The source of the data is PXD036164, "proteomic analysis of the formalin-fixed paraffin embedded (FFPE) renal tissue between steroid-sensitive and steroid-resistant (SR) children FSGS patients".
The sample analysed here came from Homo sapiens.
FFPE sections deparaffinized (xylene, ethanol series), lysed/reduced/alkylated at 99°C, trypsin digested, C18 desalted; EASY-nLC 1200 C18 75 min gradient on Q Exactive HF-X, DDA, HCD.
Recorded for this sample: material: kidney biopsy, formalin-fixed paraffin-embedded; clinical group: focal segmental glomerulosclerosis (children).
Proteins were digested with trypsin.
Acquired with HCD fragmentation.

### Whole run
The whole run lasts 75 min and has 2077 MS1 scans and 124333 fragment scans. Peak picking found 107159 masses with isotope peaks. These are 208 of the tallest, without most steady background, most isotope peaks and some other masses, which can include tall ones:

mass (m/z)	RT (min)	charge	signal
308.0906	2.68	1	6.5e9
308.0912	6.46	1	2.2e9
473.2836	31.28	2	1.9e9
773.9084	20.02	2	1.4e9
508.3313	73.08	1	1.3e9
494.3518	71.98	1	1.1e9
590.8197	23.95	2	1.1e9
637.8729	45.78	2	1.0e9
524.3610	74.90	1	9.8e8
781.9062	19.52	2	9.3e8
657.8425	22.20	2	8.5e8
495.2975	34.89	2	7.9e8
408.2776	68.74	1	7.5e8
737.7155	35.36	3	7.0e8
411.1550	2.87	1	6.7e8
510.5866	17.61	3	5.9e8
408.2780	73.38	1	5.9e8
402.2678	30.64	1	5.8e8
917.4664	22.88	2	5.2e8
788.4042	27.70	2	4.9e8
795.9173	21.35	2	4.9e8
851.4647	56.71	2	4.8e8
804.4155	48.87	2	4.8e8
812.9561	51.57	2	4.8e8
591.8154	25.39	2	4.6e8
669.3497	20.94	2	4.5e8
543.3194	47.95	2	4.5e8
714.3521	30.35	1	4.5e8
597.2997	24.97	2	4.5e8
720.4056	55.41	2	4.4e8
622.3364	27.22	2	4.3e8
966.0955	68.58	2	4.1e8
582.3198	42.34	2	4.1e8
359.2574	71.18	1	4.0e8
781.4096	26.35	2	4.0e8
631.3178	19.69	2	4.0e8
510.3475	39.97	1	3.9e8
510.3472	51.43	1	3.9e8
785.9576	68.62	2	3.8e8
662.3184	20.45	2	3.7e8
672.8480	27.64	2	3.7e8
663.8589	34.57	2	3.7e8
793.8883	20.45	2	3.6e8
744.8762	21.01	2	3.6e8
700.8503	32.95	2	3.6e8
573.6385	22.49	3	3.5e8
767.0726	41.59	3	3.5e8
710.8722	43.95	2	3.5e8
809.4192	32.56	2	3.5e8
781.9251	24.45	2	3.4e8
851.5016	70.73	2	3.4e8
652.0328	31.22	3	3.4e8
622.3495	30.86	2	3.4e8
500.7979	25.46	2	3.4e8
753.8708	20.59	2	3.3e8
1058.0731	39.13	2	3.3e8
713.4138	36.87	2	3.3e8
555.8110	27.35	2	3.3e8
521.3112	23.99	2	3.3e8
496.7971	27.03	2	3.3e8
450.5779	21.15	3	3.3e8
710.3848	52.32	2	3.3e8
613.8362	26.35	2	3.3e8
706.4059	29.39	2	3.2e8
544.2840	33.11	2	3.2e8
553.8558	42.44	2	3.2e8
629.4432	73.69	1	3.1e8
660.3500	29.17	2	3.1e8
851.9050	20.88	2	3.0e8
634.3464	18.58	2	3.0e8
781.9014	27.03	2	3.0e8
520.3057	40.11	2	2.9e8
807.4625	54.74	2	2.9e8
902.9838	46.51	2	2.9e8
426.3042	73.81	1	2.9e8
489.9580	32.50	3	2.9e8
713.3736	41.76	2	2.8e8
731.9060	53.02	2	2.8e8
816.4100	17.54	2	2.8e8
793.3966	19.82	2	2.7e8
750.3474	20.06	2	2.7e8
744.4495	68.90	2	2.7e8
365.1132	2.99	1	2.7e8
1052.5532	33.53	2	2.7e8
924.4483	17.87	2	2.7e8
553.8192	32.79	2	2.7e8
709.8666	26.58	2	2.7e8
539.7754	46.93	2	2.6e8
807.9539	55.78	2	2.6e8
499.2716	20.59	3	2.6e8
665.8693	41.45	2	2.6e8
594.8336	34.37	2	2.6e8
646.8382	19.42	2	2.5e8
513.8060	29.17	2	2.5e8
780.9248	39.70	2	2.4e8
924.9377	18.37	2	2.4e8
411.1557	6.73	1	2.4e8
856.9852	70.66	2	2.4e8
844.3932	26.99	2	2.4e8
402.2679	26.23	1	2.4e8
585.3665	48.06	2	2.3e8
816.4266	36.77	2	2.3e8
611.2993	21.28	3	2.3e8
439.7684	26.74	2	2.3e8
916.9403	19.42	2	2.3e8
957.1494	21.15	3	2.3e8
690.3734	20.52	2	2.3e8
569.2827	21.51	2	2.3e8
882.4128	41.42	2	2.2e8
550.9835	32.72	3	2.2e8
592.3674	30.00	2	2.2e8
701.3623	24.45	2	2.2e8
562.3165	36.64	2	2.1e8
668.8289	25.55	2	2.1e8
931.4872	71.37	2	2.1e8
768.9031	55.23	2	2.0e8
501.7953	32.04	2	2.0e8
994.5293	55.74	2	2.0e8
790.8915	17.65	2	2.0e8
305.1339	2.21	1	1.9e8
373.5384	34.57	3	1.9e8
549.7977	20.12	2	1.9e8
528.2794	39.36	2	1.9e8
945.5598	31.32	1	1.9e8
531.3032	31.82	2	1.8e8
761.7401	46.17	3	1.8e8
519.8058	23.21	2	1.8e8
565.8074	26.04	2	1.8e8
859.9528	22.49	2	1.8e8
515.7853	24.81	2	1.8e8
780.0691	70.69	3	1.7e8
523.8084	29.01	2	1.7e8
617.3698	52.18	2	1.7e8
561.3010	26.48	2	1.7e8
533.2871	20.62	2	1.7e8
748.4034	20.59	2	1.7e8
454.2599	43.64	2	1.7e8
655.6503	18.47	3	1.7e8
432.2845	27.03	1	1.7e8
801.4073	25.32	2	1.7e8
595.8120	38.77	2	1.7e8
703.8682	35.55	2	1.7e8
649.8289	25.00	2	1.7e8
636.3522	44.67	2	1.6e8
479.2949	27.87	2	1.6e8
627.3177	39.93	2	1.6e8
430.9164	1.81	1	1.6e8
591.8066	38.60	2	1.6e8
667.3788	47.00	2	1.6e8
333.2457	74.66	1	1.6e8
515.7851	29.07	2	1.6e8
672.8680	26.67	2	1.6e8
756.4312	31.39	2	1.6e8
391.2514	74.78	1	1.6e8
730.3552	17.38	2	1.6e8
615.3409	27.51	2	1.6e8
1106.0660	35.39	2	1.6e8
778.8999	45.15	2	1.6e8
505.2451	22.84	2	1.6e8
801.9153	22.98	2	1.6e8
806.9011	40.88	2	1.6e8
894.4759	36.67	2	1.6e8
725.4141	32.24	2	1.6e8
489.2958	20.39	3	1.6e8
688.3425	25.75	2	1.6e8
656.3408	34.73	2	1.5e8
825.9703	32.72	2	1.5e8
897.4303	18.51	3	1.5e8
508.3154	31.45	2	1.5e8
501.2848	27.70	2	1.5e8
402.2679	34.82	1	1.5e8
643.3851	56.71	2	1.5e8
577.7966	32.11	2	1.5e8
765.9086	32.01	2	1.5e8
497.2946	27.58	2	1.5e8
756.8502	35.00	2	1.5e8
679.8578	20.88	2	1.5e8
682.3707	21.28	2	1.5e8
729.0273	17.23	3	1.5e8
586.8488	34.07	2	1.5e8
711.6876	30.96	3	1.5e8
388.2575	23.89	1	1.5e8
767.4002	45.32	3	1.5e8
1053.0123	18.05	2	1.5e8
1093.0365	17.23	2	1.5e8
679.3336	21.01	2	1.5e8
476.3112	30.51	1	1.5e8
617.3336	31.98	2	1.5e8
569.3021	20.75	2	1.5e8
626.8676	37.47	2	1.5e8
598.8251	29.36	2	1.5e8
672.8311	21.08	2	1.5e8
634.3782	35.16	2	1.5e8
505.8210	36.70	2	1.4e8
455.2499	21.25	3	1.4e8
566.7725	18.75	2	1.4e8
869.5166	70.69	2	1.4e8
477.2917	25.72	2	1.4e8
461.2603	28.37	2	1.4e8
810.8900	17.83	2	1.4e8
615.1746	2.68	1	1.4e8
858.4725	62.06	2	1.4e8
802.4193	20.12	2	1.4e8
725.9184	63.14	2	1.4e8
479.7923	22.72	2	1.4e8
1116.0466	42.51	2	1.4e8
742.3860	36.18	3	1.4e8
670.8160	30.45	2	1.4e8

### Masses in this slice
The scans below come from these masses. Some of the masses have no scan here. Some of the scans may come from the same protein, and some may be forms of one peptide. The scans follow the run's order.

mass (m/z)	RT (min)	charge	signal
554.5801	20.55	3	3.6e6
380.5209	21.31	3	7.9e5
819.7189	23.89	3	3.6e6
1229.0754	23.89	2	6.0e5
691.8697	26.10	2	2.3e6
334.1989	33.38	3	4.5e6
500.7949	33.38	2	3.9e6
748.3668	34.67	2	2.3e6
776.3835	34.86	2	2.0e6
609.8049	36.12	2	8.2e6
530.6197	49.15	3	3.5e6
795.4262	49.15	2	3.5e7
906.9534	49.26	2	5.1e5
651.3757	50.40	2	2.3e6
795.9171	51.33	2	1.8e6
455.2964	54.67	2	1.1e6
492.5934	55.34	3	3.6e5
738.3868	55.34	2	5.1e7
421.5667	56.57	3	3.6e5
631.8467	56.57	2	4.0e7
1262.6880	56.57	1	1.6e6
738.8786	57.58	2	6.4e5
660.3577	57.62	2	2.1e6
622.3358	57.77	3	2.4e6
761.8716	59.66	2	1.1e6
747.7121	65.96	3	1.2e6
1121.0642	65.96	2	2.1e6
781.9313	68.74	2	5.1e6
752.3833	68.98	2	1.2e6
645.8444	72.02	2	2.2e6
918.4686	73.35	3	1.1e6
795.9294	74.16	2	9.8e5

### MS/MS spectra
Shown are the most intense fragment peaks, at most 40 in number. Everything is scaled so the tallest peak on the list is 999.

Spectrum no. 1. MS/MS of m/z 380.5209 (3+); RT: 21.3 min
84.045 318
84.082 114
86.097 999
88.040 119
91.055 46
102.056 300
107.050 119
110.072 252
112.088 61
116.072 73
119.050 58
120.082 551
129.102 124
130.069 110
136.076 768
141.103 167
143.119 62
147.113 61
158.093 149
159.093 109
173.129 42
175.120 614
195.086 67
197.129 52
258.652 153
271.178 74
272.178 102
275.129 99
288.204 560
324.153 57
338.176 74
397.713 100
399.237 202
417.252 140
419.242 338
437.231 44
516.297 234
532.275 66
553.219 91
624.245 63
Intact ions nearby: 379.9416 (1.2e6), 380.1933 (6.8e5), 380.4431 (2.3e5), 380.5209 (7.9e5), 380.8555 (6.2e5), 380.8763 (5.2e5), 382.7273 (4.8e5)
Sequence: GHDWGAPPFR
How sure: almost certain, 99%
Protein: Sushi domain-containing protein 2 (SUSD2, Q9UGT4)
Ions assigned:
- y1, 175.120
- F immonium, 120.082
- y3, 419.242
- H immonium, 110.072
- y4, 516.297
- y4 2+, 258.652
- y1-NH3, 158.093
- D immonium, 88.040
- W immonium, 159.093
- b5, 553.219
- b2, 195.086
- b6, 624.245
- R-NH3 immonium, 112.088

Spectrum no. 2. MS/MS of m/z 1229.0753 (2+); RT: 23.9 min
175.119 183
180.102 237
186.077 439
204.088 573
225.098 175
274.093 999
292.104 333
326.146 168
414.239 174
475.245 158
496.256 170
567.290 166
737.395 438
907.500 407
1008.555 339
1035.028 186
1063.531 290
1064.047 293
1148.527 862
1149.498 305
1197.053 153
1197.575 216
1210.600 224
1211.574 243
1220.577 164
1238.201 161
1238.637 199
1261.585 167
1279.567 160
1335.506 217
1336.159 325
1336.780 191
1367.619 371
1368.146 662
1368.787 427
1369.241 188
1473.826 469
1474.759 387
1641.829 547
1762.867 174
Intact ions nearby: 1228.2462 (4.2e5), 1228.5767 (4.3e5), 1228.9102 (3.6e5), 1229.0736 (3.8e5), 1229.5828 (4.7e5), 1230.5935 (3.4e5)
Sequence: SHTVAAQGGINAALGNM(+15.99)EEDNWR
How sure: highly likely, 90%
Protein: Succinate dehydrogenase [ubiquinone] flavoprotein subunit, mitochondrial (SDHA, P31040)
Ions assigned:
- y1, 175.119
- b2, 225.098
- b5, 496.256
- b3, 326.146
- b6, 567.290
- y3, 475.245

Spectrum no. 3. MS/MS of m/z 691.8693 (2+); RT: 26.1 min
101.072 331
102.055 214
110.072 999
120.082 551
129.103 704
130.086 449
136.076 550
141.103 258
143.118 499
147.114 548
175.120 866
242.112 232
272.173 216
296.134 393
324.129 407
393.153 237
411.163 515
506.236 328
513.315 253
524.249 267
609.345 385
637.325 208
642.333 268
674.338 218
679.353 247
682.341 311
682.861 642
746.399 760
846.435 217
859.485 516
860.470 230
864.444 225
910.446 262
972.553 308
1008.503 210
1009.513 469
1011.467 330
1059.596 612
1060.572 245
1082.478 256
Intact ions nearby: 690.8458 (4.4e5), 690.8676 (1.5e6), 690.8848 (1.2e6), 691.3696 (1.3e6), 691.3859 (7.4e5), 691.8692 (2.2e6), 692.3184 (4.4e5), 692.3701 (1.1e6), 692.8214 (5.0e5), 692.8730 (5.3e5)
Sequence: (+27.99)-TGHSLLHTLYGR
How sure: highly likely, 85%
Next best: anything else [less likely, 15%]
Protein: Succinate dehydrogenase [ubiquinone] flavoprotein subunit, mitochondrial (SDHA, P31040)
Ions assigned:
- H immonium, 110.072
- y1, 175.120
- y6, 746.399
- parent-H2O 2+, 682.861
- y9, 1059.596
- Y immonium, 136.076
- y7, 859.485
- b4, 411.163
- b3, 324.129
- a3, 296.134
- y5, 609.345
- b5-H2O, 506.236
- y8, 972.553
- b5, 524.249
- b4-H2O, 393.153
- a1, 102.055
- b6, 637.325

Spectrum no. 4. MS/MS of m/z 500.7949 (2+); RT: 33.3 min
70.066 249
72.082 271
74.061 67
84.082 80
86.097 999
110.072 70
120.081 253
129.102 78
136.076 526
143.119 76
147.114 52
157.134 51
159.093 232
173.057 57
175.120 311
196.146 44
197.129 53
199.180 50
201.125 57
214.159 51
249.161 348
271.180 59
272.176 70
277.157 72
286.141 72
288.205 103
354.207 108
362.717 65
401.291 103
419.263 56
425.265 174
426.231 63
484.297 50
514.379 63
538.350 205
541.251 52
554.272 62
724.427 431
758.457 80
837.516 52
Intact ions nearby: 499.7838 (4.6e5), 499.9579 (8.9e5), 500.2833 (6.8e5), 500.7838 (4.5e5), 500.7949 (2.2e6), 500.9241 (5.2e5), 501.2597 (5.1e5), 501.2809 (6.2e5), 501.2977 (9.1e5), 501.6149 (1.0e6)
Sequence: YLWLHLR
How sure: almost certain, 99%
Protein: Glutamyl aminopeptidase (ENPEP, Q07075)
Ions assigned:
- L/I immonium, 86.097
- Y immonium, 136.076
- y5, 724.427
- a2, 249.161
- y1, 175.120
- W immonium, 159.093
- y4, 538.350
- y3, 425.265
- y5-NH3 2+, 354.207
- y2, 288.205
- b2, 277.157
- H immonium, 110.072
- y5 2+, 362.717
- y2-NH3, 271.180
- y6 2+, 419.263
- y6, 837.516

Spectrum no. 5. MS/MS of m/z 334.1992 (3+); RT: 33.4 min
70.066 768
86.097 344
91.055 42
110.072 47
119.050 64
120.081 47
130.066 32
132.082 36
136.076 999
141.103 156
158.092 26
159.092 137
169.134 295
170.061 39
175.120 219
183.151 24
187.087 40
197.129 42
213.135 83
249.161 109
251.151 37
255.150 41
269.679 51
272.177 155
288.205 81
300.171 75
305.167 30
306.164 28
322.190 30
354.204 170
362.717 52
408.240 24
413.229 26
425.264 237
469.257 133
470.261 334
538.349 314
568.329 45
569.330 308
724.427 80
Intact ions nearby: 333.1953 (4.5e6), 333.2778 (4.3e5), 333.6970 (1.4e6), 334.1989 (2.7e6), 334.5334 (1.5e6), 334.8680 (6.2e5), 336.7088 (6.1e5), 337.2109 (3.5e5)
Same neutral mass as scan 4, in a different charge state and at about the same time. Shared peaks include that scan's y1, y2, y3, y4, y5 and y5 2+.
Sequence: YLWLHLR
How sure: almost certain, 99%
Protein: Glutamyl aminopeptidase (ENPEP, Q07075)
Ions assigned:
- Y immonium, 136.076
- L/I immonium, 86.097
- y4, 538.349
- y3, 425.264
- y1, 175.120
- y5-NH3 2+, 354.204
- int LW-CO, 272.177
- W immonium, 159.092
- a2, 249.161
- y3 2+, 213.135
- y2, 288.205
- y5, 724.427
- int LW, 300.171
- y5 2+, 362.717
- y4 2+, 269.679
- H immonium, 110.072
- int LH, 251.151
- y1-NH3, 158.092
- y3-NH3, 408.240

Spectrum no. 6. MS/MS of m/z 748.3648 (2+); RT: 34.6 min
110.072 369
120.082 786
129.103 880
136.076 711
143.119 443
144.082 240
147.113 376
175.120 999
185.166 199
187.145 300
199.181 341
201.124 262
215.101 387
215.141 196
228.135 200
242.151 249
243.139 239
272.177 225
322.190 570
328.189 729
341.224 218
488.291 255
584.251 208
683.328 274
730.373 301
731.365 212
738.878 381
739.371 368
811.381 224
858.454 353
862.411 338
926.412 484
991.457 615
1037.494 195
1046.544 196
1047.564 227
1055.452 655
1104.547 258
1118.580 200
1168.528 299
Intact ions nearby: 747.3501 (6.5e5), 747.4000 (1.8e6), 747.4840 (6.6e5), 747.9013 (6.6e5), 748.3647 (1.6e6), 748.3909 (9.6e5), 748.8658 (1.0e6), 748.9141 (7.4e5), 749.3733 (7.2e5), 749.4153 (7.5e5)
Sequence: VDIIEN(+0.98)QVM(+15.99)DFR
How sure: highly likely, 95%
Protein: Glutathione S-transferase Mu 3 (GSTM3, P21266)
Ions assigned:
- y1, 175.120
- F immonium, 120.082
- b3, 328.189
- y8, 1055.452
- y8-CH4SO, 991.457
- y2, 322.190
- y7, 926.412
- b2, 215.101
- parent-H2O 2+, 739.371
- y7-CH4SO, 862.411
- y9, 1168.528
- y5, 683.328
- y6, 811.381
- y4, 584.251

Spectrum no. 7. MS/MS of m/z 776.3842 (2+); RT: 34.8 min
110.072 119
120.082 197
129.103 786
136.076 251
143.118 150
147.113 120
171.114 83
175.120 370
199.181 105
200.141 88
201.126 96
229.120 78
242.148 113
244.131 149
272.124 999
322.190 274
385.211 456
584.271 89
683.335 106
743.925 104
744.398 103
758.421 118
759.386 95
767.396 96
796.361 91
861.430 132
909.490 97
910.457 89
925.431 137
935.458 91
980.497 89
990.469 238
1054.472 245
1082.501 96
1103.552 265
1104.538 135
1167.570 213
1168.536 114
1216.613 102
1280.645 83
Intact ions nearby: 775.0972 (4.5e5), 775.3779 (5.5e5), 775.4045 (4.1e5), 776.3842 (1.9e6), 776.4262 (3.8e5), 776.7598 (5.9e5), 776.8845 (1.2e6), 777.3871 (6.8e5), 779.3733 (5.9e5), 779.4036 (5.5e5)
Against scan 6, the neutral mass is about 56.04 Da heavier. The peaks in common include that scan's y1, y2 and y5.
Sequence: (+57.02)-VDIIENQVM(+15.99)DFR
How sure: more likely than not, 65%
Next best: VD(+57.02)IIENQVM(+15.99)DFR [less likely, 10%]; anything else [less likely, 25%]
Too few site-determining ions to place the modification firmly.
Protein: Glutathione S-transferase Mu 3 (GSTM3, P21266), if the peptide is right
Ions assigned for the leading candidate:
- b2, 272.124
- a1, 129.103
- b3, 385.211
- y1, 175.120
- y2, 322.190
- y9-CH4SO, 1103.552
- y8, 1054.472
- y8-CH4SO, 990.469
- y9, 1167.570
- F immonium, 120.082
- a2, 244.131
- y7, 925.431
- y7-CH4SO, 861.430
- y5, 683.335
- int DI-CO, 201.126
- y9 2+, 584.271
- y10, 1280.645
- int DI, 229.120

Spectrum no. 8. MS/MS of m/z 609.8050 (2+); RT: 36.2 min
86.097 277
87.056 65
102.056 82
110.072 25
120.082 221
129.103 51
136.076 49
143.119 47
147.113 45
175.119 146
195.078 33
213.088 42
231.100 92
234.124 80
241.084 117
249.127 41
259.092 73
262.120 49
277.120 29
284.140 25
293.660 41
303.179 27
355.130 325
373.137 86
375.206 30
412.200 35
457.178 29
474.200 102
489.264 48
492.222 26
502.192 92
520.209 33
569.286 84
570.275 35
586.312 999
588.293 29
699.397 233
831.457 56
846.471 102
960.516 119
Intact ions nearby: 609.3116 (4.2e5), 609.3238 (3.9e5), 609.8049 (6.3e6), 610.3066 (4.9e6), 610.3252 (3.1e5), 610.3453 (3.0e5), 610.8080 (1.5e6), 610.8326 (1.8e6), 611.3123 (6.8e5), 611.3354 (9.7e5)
Sequence: EENFLPWQR
How sure: almost certain, 99%
Protein: Glutamyl aminopeptidase (ENPEP, Q07075)
Ions assigned:
- y4, 586.312
- b3-H2O, 355.130
- L/I immonium, 86.097
- y5, 699.397
- F immonium, 120.082
- y1, 175.119
- y7, 960.516
- b2-H2O, 241.084
- y6, 846.471
- a2, 231.100
- b4-H2O, 502.192
- b3, 373.137
- y4-NH3, 569.286
- a1, 102.056
- int NF-CO, 234.124
- b2, 259.092
- N immonium, 87.056
- int NF, 262.120
- y3, 489.264
- y4 2+, 293.660
- int PWQ, 412.200
- b4, 520.209
- int NFL, 375.206
- y2, 303.179
- int PW, 284.140

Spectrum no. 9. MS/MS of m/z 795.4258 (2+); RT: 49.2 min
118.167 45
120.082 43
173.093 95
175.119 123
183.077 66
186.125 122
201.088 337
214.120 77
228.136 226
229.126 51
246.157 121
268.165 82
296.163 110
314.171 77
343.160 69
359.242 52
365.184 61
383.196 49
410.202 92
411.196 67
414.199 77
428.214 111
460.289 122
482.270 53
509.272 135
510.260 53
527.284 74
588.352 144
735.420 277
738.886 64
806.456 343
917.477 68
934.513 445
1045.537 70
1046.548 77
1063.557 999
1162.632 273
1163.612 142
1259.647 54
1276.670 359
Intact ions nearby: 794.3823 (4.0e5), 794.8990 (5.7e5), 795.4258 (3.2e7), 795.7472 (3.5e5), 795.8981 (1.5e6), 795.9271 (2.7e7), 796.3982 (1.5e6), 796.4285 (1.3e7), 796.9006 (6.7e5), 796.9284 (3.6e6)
Sequence: EAINVEQAFQTIAR
How sure: almost certain, 99%
Protein: Ras-related protein Rab-7a (RAB7A, P51149)
Ions assigned:
- y9, 1063.557
- y8, 934.513
- y11, 1276.670
- y7, 806.456
- b2, 201.088
- y6, 735.420
- y10, 1162.632
- int IN, 228.136
- y5, 588.352
- b5-H2O, 509.272
- y1, 175.119
- y4, 460.289
- int NV-CO, 186.125
- y2, 246.157
- b4, 428.214
- b3-H2O, 296.163
- a2, 173.093
- b4-H2O, 410.202
- int NV, 214.120
- b3, 314.171
- y9-H2O 13C, 1046.548
- b5, 527.284
- y9-H2O, 1045.537
- int NVE, 343.160
- y8-NH3, 917.477
- b2-H2O, 183.077
- y11-NH3, 1259.647
- b5-NH3, 510.260
- y3, 359.242
- F immonium, 120.082

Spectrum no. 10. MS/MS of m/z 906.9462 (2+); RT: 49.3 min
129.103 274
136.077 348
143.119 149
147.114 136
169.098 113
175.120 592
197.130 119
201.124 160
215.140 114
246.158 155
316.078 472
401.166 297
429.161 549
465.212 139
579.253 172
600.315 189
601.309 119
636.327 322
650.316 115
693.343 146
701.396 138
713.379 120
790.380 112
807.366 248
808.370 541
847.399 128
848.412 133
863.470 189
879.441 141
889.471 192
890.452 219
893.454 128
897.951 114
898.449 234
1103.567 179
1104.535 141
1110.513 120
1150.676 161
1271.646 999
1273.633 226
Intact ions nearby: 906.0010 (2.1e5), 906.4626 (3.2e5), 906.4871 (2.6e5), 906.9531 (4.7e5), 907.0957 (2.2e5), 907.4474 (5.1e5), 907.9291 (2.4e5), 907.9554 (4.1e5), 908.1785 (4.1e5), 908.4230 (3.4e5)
Sequence: (+27.99)-GDDLLPAGTEDYIHIR
How sure: less likely, 35%
Next best: anything else [more likely than not, 65%]
Protein: Eukaryotic translation initiation factor 1b (EIF1B, O60739) (or a close relative), if the peptide is right
Ions assigned:
- y11, 1271.646
- y1, 175.120
- b4, 429.161
- b3, 316.078
- Y immonium, 136.077
- y11 2+, 636.327
- a4, 401.166
- parent-NH3 2+, 898.449
- y9, 1103.567
- parent-H2O 2+, 897.951
- int PA, 169.098

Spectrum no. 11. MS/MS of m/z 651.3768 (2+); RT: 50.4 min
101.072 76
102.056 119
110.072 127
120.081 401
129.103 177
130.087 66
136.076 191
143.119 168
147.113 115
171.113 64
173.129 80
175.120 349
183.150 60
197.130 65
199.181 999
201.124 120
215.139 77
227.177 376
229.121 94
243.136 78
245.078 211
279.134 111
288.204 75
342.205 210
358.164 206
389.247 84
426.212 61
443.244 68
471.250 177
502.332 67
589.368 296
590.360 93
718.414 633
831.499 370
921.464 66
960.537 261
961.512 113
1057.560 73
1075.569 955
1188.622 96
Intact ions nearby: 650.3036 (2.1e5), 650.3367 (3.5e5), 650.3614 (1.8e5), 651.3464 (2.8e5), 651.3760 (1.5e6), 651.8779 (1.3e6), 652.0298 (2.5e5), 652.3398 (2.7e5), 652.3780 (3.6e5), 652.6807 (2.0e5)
Sequence: LLDEIESLTLR
How sure: almost certain, 99%
Protein: Rab11 family-interacting protein 3 (RAB11FIP3, O75154)
Ions assigned:
- a2, 199.181
- y9, 1075.569
- y6, 718.414
- b2, 227.177
- y7, 831.499
- y1, 175.120
- y5, 589.368
- y8, 960.537
- int DE, 245.078
- b3, 342.205
- int LDE, 358.164
- b4, 471.250
- int SL, 201.124
- E immonium, 102.056
- int LD, 229.121
- y3, 389.247
- int SL-CO, 173.129
- int EI, 243.136
- int LT, 215.139
- y2, 288.204
- y9-H2O, 1057.560
- y4, 502.332
- int LT-H2O, 197.130

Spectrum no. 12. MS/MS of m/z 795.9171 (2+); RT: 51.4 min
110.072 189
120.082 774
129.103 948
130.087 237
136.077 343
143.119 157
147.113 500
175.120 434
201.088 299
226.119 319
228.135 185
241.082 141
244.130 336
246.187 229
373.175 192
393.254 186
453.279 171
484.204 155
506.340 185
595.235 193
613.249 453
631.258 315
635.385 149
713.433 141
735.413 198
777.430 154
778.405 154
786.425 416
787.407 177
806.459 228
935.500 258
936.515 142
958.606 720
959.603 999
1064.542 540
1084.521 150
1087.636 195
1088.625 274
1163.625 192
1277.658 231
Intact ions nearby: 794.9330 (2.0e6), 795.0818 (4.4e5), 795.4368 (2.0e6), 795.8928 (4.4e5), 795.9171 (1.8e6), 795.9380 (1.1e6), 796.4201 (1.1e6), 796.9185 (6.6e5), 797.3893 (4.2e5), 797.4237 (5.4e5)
Compared with scan 9, this peptide measures about 0.98 Da heavier. Recurring here: that scan's b2, y1, y6 and y7. Moved by the same mass: that scan's y8 to 935.500, y9 to 1064.542, y10 to 1163.625, y11 to 1277.658.
Sequence: EAINVEQ(+0.98)AFQTIAR
How sure: almost certain, 99%
Protein: Ras-related protein Rab-7a (RAB7A, P51149)
Ions assigned:
- F immonium, 120.082
- y9, 1064.542
- y1, 175.120
- b2, 201.088
- y8, 935.500
- y11, 1277.658
- y7, 806.459
- y6, 735.413
- y10, 1163.625
- parent-NH3 2+, 787.407

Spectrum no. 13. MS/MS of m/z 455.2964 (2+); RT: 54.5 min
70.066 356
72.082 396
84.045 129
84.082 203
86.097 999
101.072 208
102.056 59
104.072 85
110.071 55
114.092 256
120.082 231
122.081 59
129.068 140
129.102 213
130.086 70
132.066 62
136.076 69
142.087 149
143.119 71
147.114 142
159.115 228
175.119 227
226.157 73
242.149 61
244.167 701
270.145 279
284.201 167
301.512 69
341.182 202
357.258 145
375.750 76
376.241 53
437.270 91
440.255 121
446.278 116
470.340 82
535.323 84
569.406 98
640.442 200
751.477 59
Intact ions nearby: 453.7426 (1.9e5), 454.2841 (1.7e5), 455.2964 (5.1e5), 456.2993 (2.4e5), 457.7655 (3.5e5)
Sequence: unidentified

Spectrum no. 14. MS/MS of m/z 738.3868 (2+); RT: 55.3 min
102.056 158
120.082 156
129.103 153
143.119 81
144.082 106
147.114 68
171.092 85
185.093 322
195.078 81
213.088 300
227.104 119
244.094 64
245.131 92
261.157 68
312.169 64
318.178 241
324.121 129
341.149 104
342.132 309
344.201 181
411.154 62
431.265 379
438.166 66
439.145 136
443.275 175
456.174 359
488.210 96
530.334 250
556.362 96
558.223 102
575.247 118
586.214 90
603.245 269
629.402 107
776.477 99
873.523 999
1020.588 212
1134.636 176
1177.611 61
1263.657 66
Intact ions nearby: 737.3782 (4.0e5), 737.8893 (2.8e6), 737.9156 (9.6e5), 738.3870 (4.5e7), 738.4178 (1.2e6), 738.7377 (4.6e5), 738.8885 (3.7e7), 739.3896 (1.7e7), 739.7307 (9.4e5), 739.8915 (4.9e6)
Sequence: DPENFPFVVLGNK
How sure: almost certain, 99%
Protein: Ras-related protein Rab-7a (RAB7A, P51149)
Ions assigned:
- y8, 873.523
- y4, 431.265
- b4, 456.174
- a2, 185.093
- b3, 342.132
- b2, 213.088
- b5, 603.245
- y5, 530.334
- y3, 318.178
- y9, 1020.588
- int PFV, 344.201
- y10, 1134.636
- E immonium, 102.056
- F immonium, 120.082
- y1-H2O, 129.103
- b4-NH3, 439.145
- b3-H2O, 324.121
- int PE, 227.104
- a5, 575.247
- y6, 629.402
- int PEN, 341.149
- y7, 776.477
- int FP, 245.131
- b5-NH3, 586.214
- b2-H2O, 195.078
- y1, 147.114
- y2, 261.157
- b4-H2O, 438.166
- int EN, 244.094

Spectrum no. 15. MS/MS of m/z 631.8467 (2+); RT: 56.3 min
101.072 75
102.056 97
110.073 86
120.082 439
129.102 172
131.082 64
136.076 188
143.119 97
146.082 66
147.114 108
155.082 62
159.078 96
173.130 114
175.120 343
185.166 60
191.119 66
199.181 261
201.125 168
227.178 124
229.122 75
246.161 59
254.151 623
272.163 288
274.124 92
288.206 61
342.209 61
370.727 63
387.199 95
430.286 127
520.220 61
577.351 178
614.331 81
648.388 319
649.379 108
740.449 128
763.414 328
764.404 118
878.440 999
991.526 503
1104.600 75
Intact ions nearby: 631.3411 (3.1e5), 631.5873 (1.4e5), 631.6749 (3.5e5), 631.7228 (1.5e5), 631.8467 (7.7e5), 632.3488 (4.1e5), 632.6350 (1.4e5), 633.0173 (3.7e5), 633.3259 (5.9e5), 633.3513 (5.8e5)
Sequence: ASLIDDAFALAR
How sure: almost certain, 99%
Protein: Glutamyl aminopeptidase (ENPEP, Q07075)
Ions assigned:
- y8, 878.440
- b3-H2O, 254.151
- y9, 991.526
- F immonium, 120.082
- y1, 175.120
- y7, 763.414
- y6, 648.388
- b3, 272.163
- int LI-CO, 199.181
- y5, 577.351
- int SL, 201.125
- y4, 430.286
- int LI, 227.178
- int SL-CO, 173.130
- b2, 159.078
- int ID, 229.122
- y10, 1104.600
- a2, 131.082
- y3-NH3, 342.209
- y2, 246.161

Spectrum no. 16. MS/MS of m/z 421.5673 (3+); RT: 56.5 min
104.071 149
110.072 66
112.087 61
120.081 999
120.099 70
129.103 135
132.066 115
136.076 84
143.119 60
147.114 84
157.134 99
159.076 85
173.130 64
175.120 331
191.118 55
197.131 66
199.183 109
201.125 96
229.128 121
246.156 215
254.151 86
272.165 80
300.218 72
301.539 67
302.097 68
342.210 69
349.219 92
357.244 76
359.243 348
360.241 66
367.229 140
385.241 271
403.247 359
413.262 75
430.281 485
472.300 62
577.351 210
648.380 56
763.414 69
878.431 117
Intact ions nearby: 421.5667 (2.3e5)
Same neutral mass as scan 15, at another charge and at about the same time. Recurring here: scan 15's b3, y1, y2, y4, y5, y6, y7 and y8.
Sequence: ASLIDDAFALAR
How sure: almost certain, 99%
Protein: Glutamyl aminopeptidase (ENPEP, Q07075)
Ions assigned:
- F immonium, 120.081
- y4, 430.281
- y3, 359.243
- y1, 175.120
- b4, 385.241
- y2, 246.156
- y5, 577.351
- b4-H2O, 367.229
- y2-NH3, 229.128
- y8, 878.431
- int SL, 201.125
- b3-H2O, 254.151
- b2, 159.076
- b3, 272.165
- y7, 763.414
- y3-NH3, 342.210
- int SL-CO, 173.130
- R-NH3 immonium, 112.087
- y6, 648.380

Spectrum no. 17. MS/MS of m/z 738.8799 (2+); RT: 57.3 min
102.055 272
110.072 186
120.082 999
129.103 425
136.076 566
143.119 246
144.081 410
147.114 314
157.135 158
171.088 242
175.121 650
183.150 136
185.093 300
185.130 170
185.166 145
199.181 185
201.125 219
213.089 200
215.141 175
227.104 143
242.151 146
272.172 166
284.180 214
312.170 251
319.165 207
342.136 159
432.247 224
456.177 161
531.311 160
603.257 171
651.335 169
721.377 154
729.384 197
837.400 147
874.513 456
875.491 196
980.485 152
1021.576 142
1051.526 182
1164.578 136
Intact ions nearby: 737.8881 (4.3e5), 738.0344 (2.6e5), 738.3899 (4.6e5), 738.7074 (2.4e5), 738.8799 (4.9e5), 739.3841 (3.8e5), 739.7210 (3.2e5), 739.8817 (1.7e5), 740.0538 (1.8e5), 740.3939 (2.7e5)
Against scan 14, the neutral mass is about 0.99 Da heavier. Recurring here: scan 14's b2, b3, b4 and y1. Shifted by that mass: scan 14's y3 to 319.165, y4 to 432.247, y8 to 874.513, y9 to 1021.576.
Sequence: DPENFPFVVLGN(+0.98)K
How sure: almost certain, 98%
Protein: Ras-related protein Rab-7a (RAB7A, P51149)
Ions assigned:
- F immonium, 120.082
- y8, 874.513
- y1-H2O, 129.103
- y1, 147.114
- a2, 185.093
- E immonium, 102.055
- y4, 432.247
- y3, 319.165
- b2, 213.089
- b4, 456.177
- b3, 342.136
- y9, 1021.576

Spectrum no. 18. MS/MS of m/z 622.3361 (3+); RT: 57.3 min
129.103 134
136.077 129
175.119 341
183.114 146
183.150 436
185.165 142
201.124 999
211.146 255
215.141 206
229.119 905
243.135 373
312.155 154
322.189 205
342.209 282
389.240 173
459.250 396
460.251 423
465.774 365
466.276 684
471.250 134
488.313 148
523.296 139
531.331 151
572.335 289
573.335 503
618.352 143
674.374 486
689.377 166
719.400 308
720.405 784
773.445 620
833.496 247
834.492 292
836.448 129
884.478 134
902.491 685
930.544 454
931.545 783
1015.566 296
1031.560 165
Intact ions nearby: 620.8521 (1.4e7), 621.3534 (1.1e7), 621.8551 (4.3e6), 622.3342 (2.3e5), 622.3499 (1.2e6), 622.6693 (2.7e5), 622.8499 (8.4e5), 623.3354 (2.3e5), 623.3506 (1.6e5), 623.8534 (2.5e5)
Sequence: LPGISETAM(+15.99)IFAGVDVTK
How sure: about even, 60%
Next best: anything else [about even, 40%]
Protein: Succinate dehydrogenase [ubiquinone] flavoprotein subunit, mitochondrial (SDHA, P31040), if the peptide is right
Ions assigned:
- a2, 183.150
- b2, 211.146
- y7, 689.377
- y6, 618.352
- y1-H2O, 129.103
- y8, 836.448

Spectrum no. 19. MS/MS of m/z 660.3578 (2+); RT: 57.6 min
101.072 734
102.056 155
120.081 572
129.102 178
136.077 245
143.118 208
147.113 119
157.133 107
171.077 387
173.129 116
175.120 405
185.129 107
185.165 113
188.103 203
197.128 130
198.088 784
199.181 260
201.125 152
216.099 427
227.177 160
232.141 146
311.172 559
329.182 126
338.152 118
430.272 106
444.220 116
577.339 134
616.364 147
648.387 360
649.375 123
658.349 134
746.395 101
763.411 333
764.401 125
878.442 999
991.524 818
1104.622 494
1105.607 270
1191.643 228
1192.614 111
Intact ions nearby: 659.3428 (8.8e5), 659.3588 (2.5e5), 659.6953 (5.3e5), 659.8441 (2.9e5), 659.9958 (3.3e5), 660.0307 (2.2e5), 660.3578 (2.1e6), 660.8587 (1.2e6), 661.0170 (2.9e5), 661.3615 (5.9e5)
Relative to scan 16, the neutral mass is about 57.02 Da heavier. Recurring here: that scan's y1, y4, y5, y6, y7 and y8. Moved by the same mass: scan 16's b2 to 216.099, b3 to 329.182.
Sequence: (+57.02)-ASLIDDAFALAR
How sure: highly likely, 85%
Next best: anything else [less likely, 15%]
Protein: Glutamyl aminopeptidase (ENPEP, Q07075)
Ions assigned:
- y8, 878.442
- y9, 991.524
- b2-H2O, 198.088
- a1, 101.072
- F immonium, 120.081
- b3-H2O, 311.172
- y10, 1104.622
- b2, 216.099
- y1, 175.120
- y6, 648.387
- y7, 763.411
- int LI-CO, 199.181
- y11, 1191.643
- a2, 188.103
- int LI, 227.177
- int SL, 201.125
- y5, 577.339
- b3, 329.182
- int SL-CO, 173.129
- int AL-CO, 157.133
- int AL, 185.129
- y4, 430.272
- y7-NH3, 746.395

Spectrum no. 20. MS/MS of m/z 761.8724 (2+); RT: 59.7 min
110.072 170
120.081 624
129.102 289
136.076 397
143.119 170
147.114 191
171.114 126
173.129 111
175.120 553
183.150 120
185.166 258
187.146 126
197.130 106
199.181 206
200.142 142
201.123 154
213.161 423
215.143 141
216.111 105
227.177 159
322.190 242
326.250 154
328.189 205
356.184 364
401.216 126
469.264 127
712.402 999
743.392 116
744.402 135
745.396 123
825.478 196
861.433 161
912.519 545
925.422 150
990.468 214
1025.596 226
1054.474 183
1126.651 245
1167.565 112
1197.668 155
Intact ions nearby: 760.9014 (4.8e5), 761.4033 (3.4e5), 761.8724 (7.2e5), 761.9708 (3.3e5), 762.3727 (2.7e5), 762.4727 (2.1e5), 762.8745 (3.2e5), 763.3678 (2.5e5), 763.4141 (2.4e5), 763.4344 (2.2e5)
Sequence: (+27.99)-VDIIENQVM(+15.99)DFR
How sure: about even, 40%
Next best: anything else [about even, 60%]
Protein: Glutathione S-transferase Mu 3 (GSTM3, P21266), if the peptide is right
Ions assigned:
- F immonium, 120.081
- y1, 175.120
- b3, 356.184
- y2, 322.190
- y8-CH4SO, 990.468
- a3, 328.189
- y8, 1054.474
- y7, 925.422
- b4, 469.264
- y9, 1167.565

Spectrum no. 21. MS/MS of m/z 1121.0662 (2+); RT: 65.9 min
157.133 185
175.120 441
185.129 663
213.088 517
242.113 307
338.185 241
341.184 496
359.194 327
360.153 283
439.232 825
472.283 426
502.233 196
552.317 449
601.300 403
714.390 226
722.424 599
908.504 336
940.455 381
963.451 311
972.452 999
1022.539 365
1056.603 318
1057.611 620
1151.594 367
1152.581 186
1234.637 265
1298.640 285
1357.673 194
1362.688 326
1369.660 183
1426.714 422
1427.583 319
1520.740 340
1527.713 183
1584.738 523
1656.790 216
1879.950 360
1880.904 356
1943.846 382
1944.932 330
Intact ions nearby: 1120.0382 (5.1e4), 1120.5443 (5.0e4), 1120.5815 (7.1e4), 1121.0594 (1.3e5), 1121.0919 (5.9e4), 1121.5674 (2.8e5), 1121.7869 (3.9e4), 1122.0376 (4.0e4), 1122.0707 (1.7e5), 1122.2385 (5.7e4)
Sequence: IAIPDFGTGAM(+15.99)ENWGLITYR
How sure: almost certain, 99%
Protein: Glutamyl aminopeptidase (ENPEP, Q07075)
Ions assigned:
- y17 2+, 972.452
- y3, 439.232
- b2, 185.129
- y6, 722.424
- y14, 1584.738
- int PD, 213.088
- y4, 552.317
- y1, 175.120
- y17-CH4SO 2+, 940.455
- y9, 1151.594
- y8, 1022.539
- y7, 908.504
- y12-CH4SO, 1362.688
- y17-H2O 2+, 963.451
- y10, 1298.640
- y2, 338.185
- b7, 714.390
- a2, 157.133
- y11, 1369.660
- y13, 1527.713

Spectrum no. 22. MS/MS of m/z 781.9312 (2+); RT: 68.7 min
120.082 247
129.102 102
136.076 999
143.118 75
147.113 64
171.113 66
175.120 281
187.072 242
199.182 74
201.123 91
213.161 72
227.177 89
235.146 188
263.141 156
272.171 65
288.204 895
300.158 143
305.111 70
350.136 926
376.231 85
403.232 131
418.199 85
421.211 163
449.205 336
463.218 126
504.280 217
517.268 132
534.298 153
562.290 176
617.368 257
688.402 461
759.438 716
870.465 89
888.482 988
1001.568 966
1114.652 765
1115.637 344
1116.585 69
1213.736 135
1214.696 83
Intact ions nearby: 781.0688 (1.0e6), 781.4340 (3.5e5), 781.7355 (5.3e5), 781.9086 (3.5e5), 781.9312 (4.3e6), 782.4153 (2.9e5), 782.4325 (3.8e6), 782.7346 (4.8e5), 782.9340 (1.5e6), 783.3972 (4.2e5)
Sequence: GEYVLLEAALTDLR
How sure: almost certain, 99%
Protein: Sushi domain-containing protein 2 (SUSD2, Q9UGT4)
Ions assigned:
- Y immonium, 136.076
- y8, 888.482
- y9, 1001.568
- b3, 350.136
- y2, 288.204
- y10, 1114.652
- y7, 759.438
- y6, 688.402
- b4, 449.205
- y1, 175.120
- y5, 617.368
- b2, 187.072
- y4, 504.280
- int YV-CO, 235.146
- b5, 562.290
- a4, 421.211
- int YV, 263.141
- a5, 534.298
- y3, 403.232
- y8-H2O, 870.465
- int LL, 227.177
- int LL-CO, 199.182
- int VL, 213.161

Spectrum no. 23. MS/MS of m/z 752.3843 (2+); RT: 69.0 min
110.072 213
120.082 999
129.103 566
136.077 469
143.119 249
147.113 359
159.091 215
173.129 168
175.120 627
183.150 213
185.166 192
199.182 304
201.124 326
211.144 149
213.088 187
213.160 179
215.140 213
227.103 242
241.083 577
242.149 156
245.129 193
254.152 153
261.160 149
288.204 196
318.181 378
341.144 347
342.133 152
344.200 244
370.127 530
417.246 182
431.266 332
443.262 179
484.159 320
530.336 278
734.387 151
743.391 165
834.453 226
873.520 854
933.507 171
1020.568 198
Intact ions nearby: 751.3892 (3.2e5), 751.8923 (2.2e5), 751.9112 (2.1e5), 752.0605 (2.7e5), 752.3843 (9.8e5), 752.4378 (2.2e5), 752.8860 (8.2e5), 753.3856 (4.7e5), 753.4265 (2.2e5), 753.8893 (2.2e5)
Relative to scan 14, this peptide measures about 28.00 Da heavier. Shared peaks include that scan's y1, y2, y3, y4, y5, y8 and y9. Shifted by that mass: that scan's b2 to 241.083, b3 to 370.127, b4 to 484.159.
Sequence: (+27.99)-DPENFPFVVLGNK
How sure: highly likely, 85%
Next best: anything else [less likely, 15%]
Protein: Ras-related protein Rab-7a (RAB7A, P51149)
Ions assigned:
- F immonium, 120.082
- y8, 873.520
- b2, 241.083
- y1-H2O, 129.103
- b3, 370.127
- y3, 318.181
- y1, 147.113
- y4, 431.266
- b4, 484.159
- y5, 530.336
- int PFV, 344.200
- int PE, 227.103
- y9, 1020.568
- int FP, 245.129
- int VL-CO, 185.166
- a2, 213.088
- int VL, 213.160
- a3, 342.133
- y2, 261.160

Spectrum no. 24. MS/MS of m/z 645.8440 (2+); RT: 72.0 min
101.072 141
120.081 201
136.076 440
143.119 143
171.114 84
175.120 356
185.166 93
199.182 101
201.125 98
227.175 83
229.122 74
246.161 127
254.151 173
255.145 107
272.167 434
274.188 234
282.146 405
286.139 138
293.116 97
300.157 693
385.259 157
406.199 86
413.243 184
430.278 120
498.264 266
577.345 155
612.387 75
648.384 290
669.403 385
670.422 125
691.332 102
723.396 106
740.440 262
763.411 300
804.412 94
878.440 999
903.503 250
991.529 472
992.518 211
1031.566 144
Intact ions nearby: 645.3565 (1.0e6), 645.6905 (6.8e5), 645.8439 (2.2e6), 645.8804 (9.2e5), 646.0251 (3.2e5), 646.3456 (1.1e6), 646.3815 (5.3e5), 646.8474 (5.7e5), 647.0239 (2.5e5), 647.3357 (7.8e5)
Compared with scan 16, the neutral mass is about 27.99 Da heavier. Shared peaks include scan 16's y1, y2, y4, y5, y6, y7 and y8. Shifted by that mass: scan 16's b3 to 300.157, b4 to 413.243.
Sequence: (+27.99)-ASLIDDAFALAR
How sure: more likely than not, 80%
Next best: anything else [less likely, 20%]
Protein: Glutamyl aminopeptidase (ENPEP, Q07075), if the peptide is right
Ions assigned:
- y8, 878.440
- b3, 300.157
- y9, 991.529
- b3-H2O, 282.146
- y1, 175.120
- y7, 763.411
- y6, 648.384
- F immonium, 120.081
- b4, 413.243
- y5, 577.345
- y2, 246.161
- y4, 430.278
- int LI-CO, 199.182
- int SL, 201.125
- int LI, 227.175
- int ID, 229.122

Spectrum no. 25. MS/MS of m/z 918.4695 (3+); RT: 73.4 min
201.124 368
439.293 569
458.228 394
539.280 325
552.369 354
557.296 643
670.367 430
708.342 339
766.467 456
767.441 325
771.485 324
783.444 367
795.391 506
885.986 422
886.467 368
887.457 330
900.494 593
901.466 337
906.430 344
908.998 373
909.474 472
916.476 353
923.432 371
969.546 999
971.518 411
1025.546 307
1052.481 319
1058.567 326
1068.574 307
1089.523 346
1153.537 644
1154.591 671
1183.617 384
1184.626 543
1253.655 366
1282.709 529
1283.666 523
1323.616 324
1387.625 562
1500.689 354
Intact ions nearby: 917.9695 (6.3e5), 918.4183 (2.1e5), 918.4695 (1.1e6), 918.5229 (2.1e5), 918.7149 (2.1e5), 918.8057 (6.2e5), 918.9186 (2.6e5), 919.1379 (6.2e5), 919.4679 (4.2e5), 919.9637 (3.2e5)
Sequence: TGGLEVLLNQEVLSFTEQSWM(+15.99)DLK
How sure: highly likely, 90%
Protein: Sushi domain-containing protein 2 (SUSD2, Q9UGT4)
Ions assigned:
- b11, 1154.591
- y9, 1153.537
- b6, 557.296
- y11, 1387.625
- b7, 670.367
- b5, 458.228
- y7, 923.432
- b12, 1253.655
- y12, 1500.689
- y9-CH4SO, 1089.523
- y5, 708.342
- b6-H2O, 539.280
- y8, 1052.481
- b10, 1025.546

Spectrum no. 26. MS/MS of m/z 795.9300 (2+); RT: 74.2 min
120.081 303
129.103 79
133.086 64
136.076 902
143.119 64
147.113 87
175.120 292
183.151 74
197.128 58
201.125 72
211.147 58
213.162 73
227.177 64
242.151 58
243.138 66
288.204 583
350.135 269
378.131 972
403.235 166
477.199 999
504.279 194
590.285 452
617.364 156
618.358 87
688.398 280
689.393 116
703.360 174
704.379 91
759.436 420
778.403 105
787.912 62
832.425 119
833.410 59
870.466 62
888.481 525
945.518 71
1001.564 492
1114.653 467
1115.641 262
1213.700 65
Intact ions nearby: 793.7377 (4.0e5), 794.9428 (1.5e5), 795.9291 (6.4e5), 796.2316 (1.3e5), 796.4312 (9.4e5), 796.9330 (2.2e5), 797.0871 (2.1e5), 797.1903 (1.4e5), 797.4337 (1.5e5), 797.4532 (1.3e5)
Compared with scan 22, the neutral mass is about 28.00 Da heavier. Shared peaks include that scan's y3, y4, y5, y6, y7, y8, y9 and y10. Moved by the same mass: that scan's b3 to 378.131, b4 to 477.199, b5 to 590.285.
Sequence: (+27.99)-GEYVLLEAALTDLR
How sure: highly likely, 90%
Protein: Sushi domain-containing protein 2 (SUSD2, Q9UGT4)
Ions assigned:
- b4, 477.199
- b3, 378.131
- Y immonium, 136.076
- y2, 288.204
- y8, 888.481
- y9, 1001.564
- y10, 1114.653
- b5, 590.285
- y7, 759.436
- y1, 175.120
- y6, 688.398
- a3, 350.135
- y4, 504.279
- b6, 703.360
- y3, 403.235
- y5, 617.364
- int VL, 213.162
- int LL, 227.177
- y8-H2O, 870.466

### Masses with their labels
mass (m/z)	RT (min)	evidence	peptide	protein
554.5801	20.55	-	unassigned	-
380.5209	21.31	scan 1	GHDWGAPPFR	SUSD2
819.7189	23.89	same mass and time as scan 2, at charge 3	SHTVAAQGGINAALGNM(+15.99)EEDNWR	SDHA
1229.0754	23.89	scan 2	SHTVAAQGGINAALGNM(+15.99)EEDNWR	SDHA
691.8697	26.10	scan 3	(+27.99)-TGHSLLHTLYGR	SDHA
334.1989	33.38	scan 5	YLWLHLR	ENPEP
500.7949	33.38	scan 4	YLWLHLR	ENPEP
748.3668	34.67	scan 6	VDIIEN(+0.98)QVM(+15.99)DFR	GSTM3
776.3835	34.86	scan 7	(+57.02)-VDIIENQVM(+15.99)DFR (uncertain)	GSTM3, if the peptide is right
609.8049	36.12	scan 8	EENFLPWQR	ENPEP
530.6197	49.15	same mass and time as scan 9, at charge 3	EAINVEQAFQTIAR	RAB7A
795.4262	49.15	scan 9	EAINVEQAFQTIAR	RAB7A
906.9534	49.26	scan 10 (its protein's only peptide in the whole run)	(+27.99)-GDDLLPAGTEDYIHIR (only a guess)	EIF1B (or a close relative), if the peptide is right (rests on one peptide)
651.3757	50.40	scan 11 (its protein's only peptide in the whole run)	LLDEIESLTLR	RAB11FIP3 (rests on one peptide)
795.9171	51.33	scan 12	EAINVEQ(+0.98)AFQTIAR	RAB7A
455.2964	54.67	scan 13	unassigned	-
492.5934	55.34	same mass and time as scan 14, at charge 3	DPENFPFVVLGNK	RAB7A
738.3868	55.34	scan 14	DPENFPFVVLGNK	RAB7A
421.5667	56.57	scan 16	ASLIDDAFALAR	ENPEP
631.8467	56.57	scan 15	ASLIDDAFALAR	ENPEP
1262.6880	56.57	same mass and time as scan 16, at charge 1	ASLIDDAFALAR	ENPEP
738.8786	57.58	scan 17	DPENFPFVVLGN(+0.98)K	RAB7A
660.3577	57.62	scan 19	(+57.02)-ASLIDDAFALAR	ENPEP
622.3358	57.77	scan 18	LPGISETAM(+15.99)IFAGVDVTK (uncertain)	SDHA, if the peptide is right
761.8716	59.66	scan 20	(+27.99)-VDIIENQVM(+15.99)DFR (only a guess)	GSTM3, if the peptide is right
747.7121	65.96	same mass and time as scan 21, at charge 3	IAIPDFGTGAM(+15.99)ENWGLITYR	ENPEP
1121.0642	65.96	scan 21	IAIPDFGTGAM(+15.99)ENWGLITYR	ENPEP
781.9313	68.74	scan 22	GEYVLLEAALTDLR	SUSD2
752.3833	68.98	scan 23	(+27.99)-DPENFPFVVLGNK	RAB7A
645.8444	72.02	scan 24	(+27.99)-ASLIDDAFALAR (uncertain)	ENPEP, if the peptide is right
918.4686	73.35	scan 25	TGGLEVLLNQEVLSFTEQSWM(+15.99)DLK	SUSD2
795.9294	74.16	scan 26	(+27.99)-GEYVLLEAALTDLR	SUSD2

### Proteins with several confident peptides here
- Scans 1, 22, 25 and 26: 3 peptides of Sushi domain-containing protein 2 (SUSD2, Q9UGT4). These scans cover residues 389-398, 469-482 and 524-547 of its 822 residues.
- Scans 2 and 3: 2 peptides of Succinate dehydrogenase [ubiquinone] flavoprotein subunit, mitochondrial (SDHA, P31040). These scans cover residues 98-120 and 196-207 of its 664 residues. Scan 18 may belong here too.
- Scans 4, 5, 8, 15, 16, 19 and 21: 4 peptides of Glutamyl aminopeptidase (ENPEP, Q07075). These scans cover residues 131-137, 349-368, 656-667 and 686-694 of its 957 residues. Scan 24 may belong here too.
- Scans 9, 12, 14, 17 and 23: 2 peptides of Ras-related protein Rab-7a (RAB7A, P51149). These scans cover residues 114-126 and 158-171 of its 207 residues.